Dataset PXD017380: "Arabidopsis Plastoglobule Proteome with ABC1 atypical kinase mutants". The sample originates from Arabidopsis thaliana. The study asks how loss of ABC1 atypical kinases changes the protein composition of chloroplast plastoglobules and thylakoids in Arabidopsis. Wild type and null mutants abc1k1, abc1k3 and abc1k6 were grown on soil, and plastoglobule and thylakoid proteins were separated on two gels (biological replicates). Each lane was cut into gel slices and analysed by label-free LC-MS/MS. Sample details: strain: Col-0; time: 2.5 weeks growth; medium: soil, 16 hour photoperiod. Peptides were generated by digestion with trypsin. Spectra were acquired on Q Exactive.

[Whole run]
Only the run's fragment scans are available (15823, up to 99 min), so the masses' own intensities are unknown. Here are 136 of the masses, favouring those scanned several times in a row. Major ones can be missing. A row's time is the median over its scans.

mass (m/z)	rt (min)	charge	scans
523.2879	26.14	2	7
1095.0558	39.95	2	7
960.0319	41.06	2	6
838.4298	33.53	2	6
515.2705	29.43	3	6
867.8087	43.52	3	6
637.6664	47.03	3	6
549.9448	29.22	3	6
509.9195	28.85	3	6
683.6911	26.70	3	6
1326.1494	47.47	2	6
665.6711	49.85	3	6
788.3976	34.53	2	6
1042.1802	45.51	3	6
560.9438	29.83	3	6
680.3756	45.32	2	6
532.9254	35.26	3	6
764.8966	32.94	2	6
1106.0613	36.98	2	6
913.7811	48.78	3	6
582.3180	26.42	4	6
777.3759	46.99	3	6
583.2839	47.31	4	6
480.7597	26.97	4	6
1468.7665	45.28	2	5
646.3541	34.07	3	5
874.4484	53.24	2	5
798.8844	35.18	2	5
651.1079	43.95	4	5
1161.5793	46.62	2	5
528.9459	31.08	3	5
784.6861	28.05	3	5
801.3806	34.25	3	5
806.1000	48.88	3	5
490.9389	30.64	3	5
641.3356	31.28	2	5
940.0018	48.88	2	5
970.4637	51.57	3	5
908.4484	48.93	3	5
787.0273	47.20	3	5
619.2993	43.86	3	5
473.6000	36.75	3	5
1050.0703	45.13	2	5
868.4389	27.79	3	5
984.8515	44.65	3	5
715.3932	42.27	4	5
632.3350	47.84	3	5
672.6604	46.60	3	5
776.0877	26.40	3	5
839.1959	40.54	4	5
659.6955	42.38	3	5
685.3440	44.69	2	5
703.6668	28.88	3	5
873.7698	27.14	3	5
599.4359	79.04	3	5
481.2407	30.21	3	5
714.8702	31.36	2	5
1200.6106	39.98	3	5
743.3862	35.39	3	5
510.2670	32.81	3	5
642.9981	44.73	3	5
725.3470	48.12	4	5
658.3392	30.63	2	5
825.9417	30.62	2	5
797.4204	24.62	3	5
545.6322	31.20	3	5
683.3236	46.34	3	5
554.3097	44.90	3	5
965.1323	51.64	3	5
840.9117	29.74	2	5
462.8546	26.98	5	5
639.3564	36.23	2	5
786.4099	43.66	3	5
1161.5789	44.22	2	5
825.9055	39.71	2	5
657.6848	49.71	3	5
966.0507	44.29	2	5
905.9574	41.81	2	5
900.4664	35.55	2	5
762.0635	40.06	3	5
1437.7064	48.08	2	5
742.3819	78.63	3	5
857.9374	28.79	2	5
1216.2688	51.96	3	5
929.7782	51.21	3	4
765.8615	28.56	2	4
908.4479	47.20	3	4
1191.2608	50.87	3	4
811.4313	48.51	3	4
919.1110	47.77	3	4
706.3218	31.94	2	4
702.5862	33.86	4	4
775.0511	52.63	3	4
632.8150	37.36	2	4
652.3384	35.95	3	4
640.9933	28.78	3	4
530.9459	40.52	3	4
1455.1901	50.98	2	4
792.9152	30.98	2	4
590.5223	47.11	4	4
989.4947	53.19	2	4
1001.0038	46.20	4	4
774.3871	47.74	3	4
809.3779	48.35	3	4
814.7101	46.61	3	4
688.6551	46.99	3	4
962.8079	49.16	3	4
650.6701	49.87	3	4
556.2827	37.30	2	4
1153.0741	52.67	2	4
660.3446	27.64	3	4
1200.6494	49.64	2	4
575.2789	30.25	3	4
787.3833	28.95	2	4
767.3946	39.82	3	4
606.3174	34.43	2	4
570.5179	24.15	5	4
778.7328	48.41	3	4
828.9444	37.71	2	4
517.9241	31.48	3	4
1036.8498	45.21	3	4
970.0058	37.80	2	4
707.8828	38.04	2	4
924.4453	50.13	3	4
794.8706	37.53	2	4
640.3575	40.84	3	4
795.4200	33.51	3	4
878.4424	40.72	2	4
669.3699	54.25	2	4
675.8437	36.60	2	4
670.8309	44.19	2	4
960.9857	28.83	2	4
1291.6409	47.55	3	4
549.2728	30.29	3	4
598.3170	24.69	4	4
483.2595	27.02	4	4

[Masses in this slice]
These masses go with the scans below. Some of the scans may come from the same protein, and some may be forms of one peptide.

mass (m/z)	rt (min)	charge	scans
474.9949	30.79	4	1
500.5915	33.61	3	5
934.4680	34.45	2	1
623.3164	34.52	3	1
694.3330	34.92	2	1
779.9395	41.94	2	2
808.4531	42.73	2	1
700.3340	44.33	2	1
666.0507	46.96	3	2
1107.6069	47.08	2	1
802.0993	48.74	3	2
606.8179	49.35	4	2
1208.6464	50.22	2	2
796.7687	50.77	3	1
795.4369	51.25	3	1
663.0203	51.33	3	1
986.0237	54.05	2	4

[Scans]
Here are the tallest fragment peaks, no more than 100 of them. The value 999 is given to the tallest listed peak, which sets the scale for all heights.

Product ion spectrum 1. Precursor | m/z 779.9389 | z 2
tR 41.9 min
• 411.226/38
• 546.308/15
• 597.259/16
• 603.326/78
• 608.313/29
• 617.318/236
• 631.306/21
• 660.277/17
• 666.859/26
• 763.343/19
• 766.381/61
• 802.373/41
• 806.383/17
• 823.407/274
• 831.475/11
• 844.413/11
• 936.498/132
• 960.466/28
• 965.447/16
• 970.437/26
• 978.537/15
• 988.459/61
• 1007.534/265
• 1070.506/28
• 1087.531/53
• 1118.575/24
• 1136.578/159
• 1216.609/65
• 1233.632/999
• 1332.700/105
Possible sequences:
1) ILVPEALGYGNWVK - 99%
Protein: Chlorophyll a-b binding protein 6, chloroplastic (LHCA1, Q01667)
Ion assignments: 411.226 -> int PEAL; 546.308 -> y_4; 603.326 -> y_5; 608.313 -> y_11-H2O++; 617.318 -> y_11++; 631.306 -> int PEALGY; 666.859 -> y_12++; 766.381 -> y_6; 806.383 -> y_7-NH3; 823.407 -> y_7; 936.498 -> y_8; 1007.534 -> y_9; 1118.575 -> y_10-H2O; 1136.578 -> y_10; 1216.609 -> y_11-NH3; 1233.632 -> y_11; 1332.700 -> y_12

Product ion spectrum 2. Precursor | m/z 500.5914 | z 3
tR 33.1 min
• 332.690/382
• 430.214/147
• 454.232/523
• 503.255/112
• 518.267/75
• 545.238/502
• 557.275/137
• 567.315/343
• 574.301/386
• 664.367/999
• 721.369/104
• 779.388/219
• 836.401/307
Possible sequences:
1) KYPGGAFDPLGYSK - 90%
Protein: Chlorophyll a-b binding protein 6, chloroplastic (LHCA1, Q01667)
Ion assignments: 332.690 -> y_6++; 430.214 -> int PGGAF; 454.232 -> y_4; 503.255 -> b_5; 545.238 -> int PGGAFD; 557.275 -> b_6-NH3; 567.315 -> y_5; 574.301 -> b_6; 664.367 -> y_6; 721.369 -> b_7; 779.388 -> y_7; 836.401 -> b_8

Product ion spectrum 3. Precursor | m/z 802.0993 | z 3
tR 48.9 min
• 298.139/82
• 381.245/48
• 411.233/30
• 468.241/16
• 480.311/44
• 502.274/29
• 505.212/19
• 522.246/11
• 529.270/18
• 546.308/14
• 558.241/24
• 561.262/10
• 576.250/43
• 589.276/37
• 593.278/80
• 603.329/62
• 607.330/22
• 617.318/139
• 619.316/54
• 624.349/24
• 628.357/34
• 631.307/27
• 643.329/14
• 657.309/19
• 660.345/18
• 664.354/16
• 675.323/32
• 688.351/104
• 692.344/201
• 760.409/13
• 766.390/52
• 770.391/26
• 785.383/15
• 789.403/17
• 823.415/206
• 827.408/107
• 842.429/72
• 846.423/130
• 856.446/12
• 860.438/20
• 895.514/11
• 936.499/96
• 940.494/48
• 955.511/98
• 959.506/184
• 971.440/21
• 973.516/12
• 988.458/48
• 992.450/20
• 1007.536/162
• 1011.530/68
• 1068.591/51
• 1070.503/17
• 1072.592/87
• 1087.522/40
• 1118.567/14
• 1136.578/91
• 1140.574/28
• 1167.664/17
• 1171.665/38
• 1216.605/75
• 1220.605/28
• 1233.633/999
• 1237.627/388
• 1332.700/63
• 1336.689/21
Against scan 1, the neutral mass is about 845.41 Da heavier. Recurring here: scan 1's y_6, y_7, y_8, y_9, y_10, y_11, y_11++ and y_12.
Possible sequences:
1) W(kyn)AM(ox)LAVPGILVPEALGYGNWVK - 85%
Protein: Chlorophyll a-b binding protein 6, chloroplastic (LHCA1, Q01667)
Ion assignments: 298.139 -> int PEA; 522.246 -> b_4; 546.308 -> y_4; 593.278 -> b_5; 603.329 -> y_5; 617.318 -> y_11++; 664.354 -> a_6; 692.344 -> b_6; 766.390 -> y_6; 789.403 -> b_7; 823.415 -> y_7; 846.423 -> b_8; 895.514 -> b_9-CH4SO; 936.499 -> y_8; 959.506 -> b_9; 1007.536 -> y_9; 1072.592 -> b_10; 1118.567 -> y_10-H2O; 1136.578 -> y_10; 1171.665 -> b_11; 1216.605 -> y_11-NH3; 1233.633 -> y_11; 1332.700 -> y_12

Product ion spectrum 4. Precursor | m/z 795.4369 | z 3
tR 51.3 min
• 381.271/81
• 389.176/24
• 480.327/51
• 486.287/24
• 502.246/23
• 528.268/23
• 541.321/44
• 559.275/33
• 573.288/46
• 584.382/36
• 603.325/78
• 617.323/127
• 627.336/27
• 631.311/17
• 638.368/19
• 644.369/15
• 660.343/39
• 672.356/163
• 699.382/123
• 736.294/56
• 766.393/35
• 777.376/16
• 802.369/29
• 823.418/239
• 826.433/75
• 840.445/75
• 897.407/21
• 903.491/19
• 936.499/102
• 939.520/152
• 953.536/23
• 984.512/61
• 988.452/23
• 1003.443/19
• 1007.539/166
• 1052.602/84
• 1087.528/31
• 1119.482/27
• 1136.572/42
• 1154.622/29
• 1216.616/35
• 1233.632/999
Compared with scan 1, the neutral mass is about 825.43 Da heavier. Recurring here: scan 1's y_5, y_6, y_7, y_8, y_9, y_10, y_11 and y_11++.
Possible sequences:
1) WAMLAVPGILVPEALGYGNWVK - 99%
Protein: Chlorophyll a-b binding protein 6, chloroplastic (LHCA1, Q01667)
Ion assignments: 502.246 -> b_4; 573.288 -> b_5; 603.325 -> y_5; 617.323 -> y_11++; 631.311 -> int PEALGY; 672.356 -> b_6; 766.393 -> y_6; 823.418 -> y_7; 826.433 -> b_8; 936.499 -> y_8; 939.520 -> b_9; 1007.539 -> y_9; 1052.602 -> b_10; 1136.572 -> y_10; 1216.616 -> y_11-NH3; 1233.632 -> y_11

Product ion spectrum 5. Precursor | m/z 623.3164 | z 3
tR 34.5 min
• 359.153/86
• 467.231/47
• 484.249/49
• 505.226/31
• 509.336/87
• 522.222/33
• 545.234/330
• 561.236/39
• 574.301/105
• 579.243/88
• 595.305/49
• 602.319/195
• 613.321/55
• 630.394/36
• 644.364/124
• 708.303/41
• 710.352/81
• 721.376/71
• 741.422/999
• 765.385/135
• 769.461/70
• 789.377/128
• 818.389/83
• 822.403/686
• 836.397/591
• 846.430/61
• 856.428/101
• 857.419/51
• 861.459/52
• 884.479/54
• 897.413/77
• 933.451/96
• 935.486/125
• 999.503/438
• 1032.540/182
Possible sequences:
1) KYPGGAFDPLGYSK(fo)DPK - 35%
Protein: Chlorophyll a-b binding protein 6, chloroplastic (LHCA1, Q01667), if the peptide is right
Ion assignments: 467.231 -> b_9++; 522.222 -> int YSK(fo)D; 574.301 -> b_6; 602.319 -> y_5; 721.376 -> b_7; 765.385 -> y_6; 818.389 -> b_8-H2O; 822.403 -> y_7; 836.397 -> b_8; 933.451 -> b_9; 935.486 -> y_8; 1032.540 -> y_9

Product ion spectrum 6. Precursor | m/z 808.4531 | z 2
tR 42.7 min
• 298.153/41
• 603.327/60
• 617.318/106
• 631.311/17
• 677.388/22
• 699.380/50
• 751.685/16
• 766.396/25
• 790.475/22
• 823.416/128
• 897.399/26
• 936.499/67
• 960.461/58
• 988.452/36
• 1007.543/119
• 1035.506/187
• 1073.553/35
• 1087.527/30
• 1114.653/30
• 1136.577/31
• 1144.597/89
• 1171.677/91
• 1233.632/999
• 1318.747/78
Compared with scan 1, this peptide measures about 57.03 Da heavier. Shared peaks include that scan's y_5, y_6, y_7, y_8, y_9, y_10, y_11 and y_11++.
Possible sequences:
1) GILVPEALGYGNWVK - 99%
Protein: Chlorophyll a-b binding protein 6, chloroplastic (LHCA1, Q01667)
Ion assignments: 603.327 -> y_5; 617.318 -> y_11++; 631.311 -> int PEALGY; 766.396 -> y_6; 823.416 -> y_7; 936.499 -> y_8; 1007.543 -> y_9; 1136.577 -> y_10; 1233.632 -> y_11

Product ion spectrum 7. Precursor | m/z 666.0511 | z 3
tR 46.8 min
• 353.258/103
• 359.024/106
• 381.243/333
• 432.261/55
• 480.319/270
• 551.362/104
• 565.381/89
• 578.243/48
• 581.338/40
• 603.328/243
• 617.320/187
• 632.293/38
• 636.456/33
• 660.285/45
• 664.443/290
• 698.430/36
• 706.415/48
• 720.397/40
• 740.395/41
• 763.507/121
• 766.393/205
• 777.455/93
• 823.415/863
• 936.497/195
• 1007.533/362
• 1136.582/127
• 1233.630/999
Compared with scan 6, this peptide measures about 380.24 Da heavier. Shared peaks include that scan's y_5, y_6, y_7, y_8, y_9, y_10, y_11 and y_11++.
Possible sequences:
1) LAVPGILVPEALGYGNWVK - 99%
Protein: Chlorophyll a-b binding protein 6, chloroplastic (LHCA1, Q01667)
Ion assignments: 432.261 -> y_3; 480.319 -> int PGILV; 551.362 -> b_6; 603.328 -> y_5; 617.320 -> y_11++; 664.443 -> b_7; 763.507 -> b_8; 766.393 -> y_6; 823.415 -> y_7; 936.497 -> y_8; 1007.533 -> y_9; 1136.582 -> y_10; 1233.630 -> y_11

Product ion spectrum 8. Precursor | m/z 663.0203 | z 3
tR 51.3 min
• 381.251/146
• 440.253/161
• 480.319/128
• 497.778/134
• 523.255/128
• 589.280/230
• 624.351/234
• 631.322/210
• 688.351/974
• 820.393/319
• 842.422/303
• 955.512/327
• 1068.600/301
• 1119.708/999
Possible sequences:
1) WAM(ox)LAVPGILVPEALGYGN - 65%
2) W(ox)AMLAVPGILVPEALGYGN - 25%
Protein: Chlorophyll a-b binding protein 6, chloroplastic (LHCA1, Q01667)
Ion assignments, assuming the first: 381.251 -> int LAVP; 480.319 -> int PGILV; 523.255 -> y_5; 589.280 -> b_5; 624.351 -> b_6-CH4SO; 688.351 -> b_6; 820.393 -> y_8; 842.422 -> b_8; 955.512 -> b_9; 1068.600 -> b_10

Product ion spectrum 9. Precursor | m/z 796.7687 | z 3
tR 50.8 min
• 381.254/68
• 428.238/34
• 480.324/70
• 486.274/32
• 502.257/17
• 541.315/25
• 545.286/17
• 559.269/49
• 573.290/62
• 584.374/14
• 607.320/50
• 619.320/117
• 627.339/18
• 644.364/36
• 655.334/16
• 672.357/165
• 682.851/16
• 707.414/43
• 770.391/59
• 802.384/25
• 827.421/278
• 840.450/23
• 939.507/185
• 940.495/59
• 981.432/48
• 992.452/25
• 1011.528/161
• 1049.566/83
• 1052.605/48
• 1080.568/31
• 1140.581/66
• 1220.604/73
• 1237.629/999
Against scan 4, the neutral mass is about 4.00 Da heavier. Shared peaks include that scan's b_4, b_5, b_6, b_9 and b_10. Shifted by that mass: that scan's y_5 to 607.320, y_6 to 770.391, y_7 to 827.421, y_8 to 940.495, y_9 to 1011.528.
Possible sequences:
1) WAMLAVPGILVPEALGYGNW(kyn)VK - 85%
Protein: Chlorophyll a-b binding protein 6, chloroplastic (LHCA1, Q01667)
Ion assignments: 381.254 -> int LAVP; 480.324 -> int PGILV; 502.257 -> b_4; 573.290 -> b_5; 607.320 -> y_5; 619.320 -> y_11++; 644.364 -> a_6; 672.357 -> b_6; 770.391 -> y_6; 827.421 -> y_7; 939.507 -> b_9; 940.495 -> y_8; 1011.528 -> y_9; 1052.605 -> b_10; 1140.581 -> y_10; 1220.604 -> y_11-NH3; 1237.629 -> y_11

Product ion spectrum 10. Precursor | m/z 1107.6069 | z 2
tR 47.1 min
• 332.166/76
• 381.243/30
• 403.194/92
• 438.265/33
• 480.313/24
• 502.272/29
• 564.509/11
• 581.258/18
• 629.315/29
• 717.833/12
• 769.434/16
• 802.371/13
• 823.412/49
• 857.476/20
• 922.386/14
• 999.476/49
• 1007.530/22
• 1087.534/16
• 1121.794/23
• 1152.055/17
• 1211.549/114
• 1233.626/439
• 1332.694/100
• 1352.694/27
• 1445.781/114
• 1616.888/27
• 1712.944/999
Against scan 4, the neutral mass is about 170.09 Da lighter. Shared peaks include scan 4's y_7, y_9 and y_11. Moved by the same mass: scan 4's b_6 to 502.272 (b_5 here), b_9 to 769.434 (b_8 here).
Possible sequences:
1) AM(ox)LAVPGILVPEALGYGNWVK - 90%
Protein: Chlorophyll a-b binding protein 6, chloroplastic (LHCA1, Q01667)
Ion assignments: 332.166 -> b_3; 502.272 -> b_5; 769.434 -> b_8; 823.412 -> y_7; 1007.530 -> y_9; 1233.626 -> y_11; 1332.694 -> y_12; 1445.781 -> y_13; 1712.944 -> y_16

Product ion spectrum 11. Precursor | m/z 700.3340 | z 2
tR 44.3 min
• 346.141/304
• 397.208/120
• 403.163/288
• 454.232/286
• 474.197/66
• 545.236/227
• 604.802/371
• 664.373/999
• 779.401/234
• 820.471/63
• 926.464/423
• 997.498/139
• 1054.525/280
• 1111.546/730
Compared with scan 2, the neutral mass is about 100.10 Da lighter. Recurring here: that scan's y_4, y_6 and y_7. Shifted by that mass: scan 2's b_5 to 403.163 (b_4 here), b_6 to 474.197 (b_5 here).
Possible sequences:
1) (fo)-YPGGAFDPLGYSK - 90%
Protein: Chlorophyll a-b binding protein 6, chloroplastic (LHCA1, Q01667)
Ion assignments: 346.141 -> b_3; 397.208 -> y_3; 403.163 -> b_4; 454.232 -> y_4; 474.197 -> b_5; 545.236 -> int PGGAFD; 604.802 -> y_12++; 664.373 -> y_6; 779.401 -> y_7; 926.464 -> y_8; 997.498 -> y_9; 1054.525 -> y_10; 1111.546 -> y_11

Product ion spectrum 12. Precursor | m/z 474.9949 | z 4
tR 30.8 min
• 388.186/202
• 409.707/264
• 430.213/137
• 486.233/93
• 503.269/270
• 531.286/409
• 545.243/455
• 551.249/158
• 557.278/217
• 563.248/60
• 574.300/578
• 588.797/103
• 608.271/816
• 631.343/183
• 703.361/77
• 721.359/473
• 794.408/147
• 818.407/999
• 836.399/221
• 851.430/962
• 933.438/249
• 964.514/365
Compared with scan 2, the neutral mass is about 397.20 Da heavier. Recurring here: that scan's b_6 and b_8. Shifted by that mass, divided by the ion's charge: scan 2's y_4 to 851.430 (y_7 here), y_5 to 964.514 (y_8 here), y_6++ to 531.286 (y_9++ here).
Possible sequences:
1) KYPGGAFDPLGYSK(cam)DPK - 60%
2) KYPGGAFDPLGYSKDPK(cam) - 5%
3) KYPGGAFDPLGYSKD(cam)PK - 5%
Protein: Chlorophyll a-b binding protein 6, chloroplastic (LHCA1, Q01667), if the peptide is right
Ion assignments, assuming the first: 388.186 -> int SK(cam)D; 430.213 -> int PGGAF; 486.233 -> b_5-NH3; 503.269 -> b_5; 531.286 -> y_9++; 551.249 -> int YSK(cam)D; 557.278 -> b_6-NH3; 574.300 -> b_6; 588.797 -> y_10++; 631.343 -> y_5; 703.361 -> b_7-H2O; 794.408 -> y_6; 818.407 -> b_15-H2O++; 836.399 -> b_8; 851.430 -> y_7; 933.438 -> b_9; 964.514 -> y_8

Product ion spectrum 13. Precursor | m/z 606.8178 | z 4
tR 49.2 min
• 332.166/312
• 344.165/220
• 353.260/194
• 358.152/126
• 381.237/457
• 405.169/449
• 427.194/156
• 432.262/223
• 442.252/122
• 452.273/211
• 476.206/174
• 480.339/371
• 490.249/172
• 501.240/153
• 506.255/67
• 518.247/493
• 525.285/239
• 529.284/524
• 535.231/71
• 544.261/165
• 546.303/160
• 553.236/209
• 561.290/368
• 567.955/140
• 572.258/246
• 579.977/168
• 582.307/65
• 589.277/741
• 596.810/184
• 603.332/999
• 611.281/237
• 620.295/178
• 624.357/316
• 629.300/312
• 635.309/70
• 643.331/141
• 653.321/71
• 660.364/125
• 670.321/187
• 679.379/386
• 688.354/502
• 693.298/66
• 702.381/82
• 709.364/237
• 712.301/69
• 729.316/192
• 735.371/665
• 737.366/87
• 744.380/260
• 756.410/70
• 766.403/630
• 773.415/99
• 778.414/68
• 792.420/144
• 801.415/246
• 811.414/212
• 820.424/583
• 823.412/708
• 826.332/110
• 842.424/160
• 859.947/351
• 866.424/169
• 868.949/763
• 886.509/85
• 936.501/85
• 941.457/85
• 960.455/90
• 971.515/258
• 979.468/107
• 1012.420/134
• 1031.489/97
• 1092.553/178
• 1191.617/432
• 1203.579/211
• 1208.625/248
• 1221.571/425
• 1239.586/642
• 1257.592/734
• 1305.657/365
Compared with scan 3, the neutral mass is about 19.97 Da heavier. Recurring here: scan 3's y_4, y_5, y_6, y_7 and y_8.
Possible sequences:
1) WAM(ox)LAVPGILVPEALGYGNWVK and an aluminium ion in place of three protons (+23.958 Da), position not fixed by the fragments - 75%
2) W(ox)AMLAVPGILVPEALGYGNWVK and an aluminium ion in place of three protons (+23.958 Da), position not fixed by the fragments - 15%
Protein: Chlorophyll a-b binding protein 6, chloroplastic (LHCA1, Q01667)
Ion assignments, assuming the first: 332.166 -> int AM(ox)L; 358.152 -> int GNW; 432.262 -> y_3; 490.249 -> a_4; 518.247 -> b_4; 525.285 -> b_5-CH4SO; 529.284 -> y_4-NH3; 546.303 -> y_4; 561.290 -> a_5; 572.258 -> y_10-NH3++; 589.277 -> b_5; 603.332 -> y_5; 620.295 -> y_11-H2O++; 624.357 -> b_6-CH4SO; 629.300 -> y_11++; 670.321 -> y_12-NH3++; 688.354 -> b_6; 735.371 -> y_13++; 766.403 -> y_6; 811.414 -> y_15-H2O++; 820.424 -> y_15++; 823.412 -> y_7; 842.424 -> b_8; 859.947 -> y_16-H2O++; 868.949 -> y_16++; 936.501 -> y_8; 1239.586 -> y_11-H2O; 1257.592 -> y_11

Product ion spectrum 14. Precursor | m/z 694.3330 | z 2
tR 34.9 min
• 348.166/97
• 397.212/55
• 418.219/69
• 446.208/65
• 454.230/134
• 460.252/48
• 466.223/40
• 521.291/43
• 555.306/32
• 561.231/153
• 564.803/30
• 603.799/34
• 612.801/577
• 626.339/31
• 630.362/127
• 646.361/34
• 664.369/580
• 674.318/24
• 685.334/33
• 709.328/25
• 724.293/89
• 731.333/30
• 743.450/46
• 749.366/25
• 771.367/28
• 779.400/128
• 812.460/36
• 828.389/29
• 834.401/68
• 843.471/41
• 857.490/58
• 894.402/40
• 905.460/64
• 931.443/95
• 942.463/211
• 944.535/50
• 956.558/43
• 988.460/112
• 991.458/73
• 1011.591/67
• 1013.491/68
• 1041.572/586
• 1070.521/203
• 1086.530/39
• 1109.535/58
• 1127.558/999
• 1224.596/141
Possible sequences: no confident match

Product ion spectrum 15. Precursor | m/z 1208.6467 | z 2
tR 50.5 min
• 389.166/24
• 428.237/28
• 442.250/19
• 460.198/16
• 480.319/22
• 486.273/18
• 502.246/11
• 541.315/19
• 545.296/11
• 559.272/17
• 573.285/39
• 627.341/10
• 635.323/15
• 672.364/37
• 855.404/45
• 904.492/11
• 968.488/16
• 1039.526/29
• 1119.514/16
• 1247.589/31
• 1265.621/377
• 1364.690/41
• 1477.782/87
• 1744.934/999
Compared with scan 4, the neutral mass is about 31.99 Da heavier. Recurring here: that scan's b_4 and b_5. Shifted by that mass: that scan's y_5 to 635.323, y_7 to 855.404, y_8 to 968.488, y_9 to 1039.526, y_11 to 1265.621.
Possible sequences:
1) WAMLAVPGILVPEALGYGNW(diox)VK - 85%
Protein: Chlorophyll a-b binding protein 6, chloroplastic (LHCA1, Q01667)
Ion assignments: 389.166 -> b_3; 480.319 -> int PGILV; 502.246 -> b_4; 545.296 -> a_5; 573.285 -> b_5; 635.323 -> y_5; 855.404 -> y_7; 968.488 -> y_8; 1039.526 -> y_9; 1265.621 -> y_11; 1364.690 -> y_12; 1477.782 -> y_13; 1744.934 -> y_16

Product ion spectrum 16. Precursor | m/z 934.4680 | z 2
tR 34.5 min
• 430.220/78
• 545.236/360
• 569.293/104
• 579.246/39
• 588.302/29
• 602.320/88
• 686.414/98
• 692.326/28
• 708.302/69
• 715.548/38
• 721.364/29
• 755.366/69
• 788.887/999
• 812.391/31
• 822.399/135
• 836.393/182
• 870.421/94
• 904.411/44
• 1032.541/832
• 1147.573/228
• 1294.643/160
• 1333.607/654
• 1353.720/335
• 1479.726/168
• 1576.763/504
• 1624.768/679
Compared with scan 2, the neutral mass is about 368.17 Da heavier. Recurring here: scan 2's b_7 and b_8. Shifted by that mass: that scan's y_4 to 822.399 (y_7 here), y_6 to 1032.541 (y_9 here), y_7 to 1147.573 (y_10 here).
Possible sequences:
1) KYPGGAFDPLGYS(fo)KDPK - 80%
2) KYPGGAFDPLGYSK(fo)DPK - 5%
Protein: Chlorophyll a-b binding protein 6, chloroplastic (LHCA1, Q01667)
Ion assignments, assuming the first: 545.236 -> int PGGAFD; 602.320 -> y_5; 721.364 -> b_7; 755.366 -> b_14++; 788.887 -> y_15++; 822.399 -> y_7; 836.393 -> b_8; 870.421 -> y_16++; 1032.541 -> y_9; 1147.573 -> y_10; 1294.643 -> y_11; 1479.726 -> y_14; 1576.763 -> y_15; 1624.768 -> b_15

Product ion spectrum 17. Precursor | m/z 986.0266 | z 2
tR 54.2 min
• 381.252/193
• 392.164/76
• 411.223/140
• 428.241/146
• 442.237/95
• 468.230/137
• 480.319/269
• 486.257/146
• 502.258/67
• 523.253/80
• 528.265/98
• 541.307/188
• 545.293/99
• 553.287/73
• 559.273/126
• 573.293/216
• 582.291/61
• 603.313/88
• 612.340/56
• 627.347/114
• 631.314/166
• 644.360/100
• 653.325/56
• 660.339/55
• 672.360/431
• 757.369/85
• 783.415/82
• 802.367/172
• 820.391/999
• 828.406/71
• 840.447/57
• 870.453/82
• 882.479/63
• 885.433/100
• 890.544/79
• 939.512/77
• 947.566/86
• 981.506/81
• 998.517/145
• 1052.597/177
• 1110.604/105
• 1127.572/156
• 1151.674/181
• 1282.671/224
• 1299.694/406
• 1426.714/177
Relative to scan 4, this peptide measures about 413.25 Da lighter. The peaks in common include scan 4's b_4, b_5, b_6, b_9 and b_10. Moved by the same mass: scan 4's y_8 to 523.253 (y_5 here), y_11 to 820.391 (y_8 here).
Possible sequences:
1) WAMLAVPGILVPEALGYGN - 90%
Protein: Chlorophyll a-b binding protein 6, chloroplastic (LHCA1, Q01667)
Ion assignments: 381.252 -> int LAVP; 480.319 -> int PGILV; 502.258 -> b_4; 523.253 -> y_5; 545.293 -> a_5; 573.293 -> b_5; 631.314 -> int PEALGY; 644.360 -> a_6; 672.360 -> b_6; 802.367 -> y_8-H2O; 820.391 -> y_8; 939.512 -> b_9; 1052.597 -> b_10; 1151.674 -> b_11; 1282.671 -> y_13-NH3; 1299.694 -> y_13

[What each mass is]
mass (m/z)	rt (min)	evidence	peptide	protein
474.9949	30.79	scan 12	KYPGGAFDPLGYSK(cam)DPK (uncertain)	LHCA1, if the peptide is right
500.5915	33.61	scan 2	KYPGGAFDPLGYSK	LHCA1
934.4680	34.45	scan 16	KYPGGAFDPLGYS(fo)KDPK (site uncertain)	LHCA1
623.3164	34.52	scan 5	KYPGGAFDPLGYSK(fo)DPK (only a guess)	LHCA1, if the peptide is right
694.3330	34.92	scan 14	unlabelled	-
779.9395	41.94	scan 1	ILVPEALGYGNWVK	LHCA1
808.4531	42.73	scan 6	GILVPEALGYGNWVK	LHCA1
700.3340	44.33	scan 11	(fo)-YPGGAFDPLGYSK	LHCA1
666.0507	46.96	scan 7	LAVPGILVPEALGYGNWVK	LHCA1
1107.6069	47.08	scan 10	AM(ox)LAVPGILVPEALGYGNWVK	LHCA1
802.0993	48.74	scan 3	W(kyn)AM(ox)LAVPGILVPEALGYGNWVK	LHCA1
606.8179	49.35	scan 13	WAM(ox)LAVPGILVPEALGYGNWVK + an aluminium ion in place of three protons (+23.958 Da) (site open) (site uncertain)	LHCA1
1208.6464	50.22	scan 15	WAMLAVPGILVPEALGYGNW(diox)VK	LHCA1
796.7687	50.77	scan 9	WAMLAVPGILVPEALGYGNW(kyn)VK	LHCA1
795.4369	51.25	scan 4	WAMLAVPGILVPEALGYGNWVK	LHCA1
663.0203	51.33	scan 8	WAM(ox)LAVPGILVPEALGYGN (site uncertain)	LHCA1
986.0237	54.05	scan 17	WAMLAVPGILVPEALGYGN	LHCA1

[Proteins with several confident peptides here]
- Scans 1, 2, 3, 4, 6, 7, 8, 9, 10, 11, 13, 15, 16 and 17: 9 peptides of Chlorophyll a-b binding protein 6, chloroplastic (LHCA1, Q01667). These scans cover residues 93-114 and 166-182 of its 241 residues. Scans 5 and 12 may belong here too.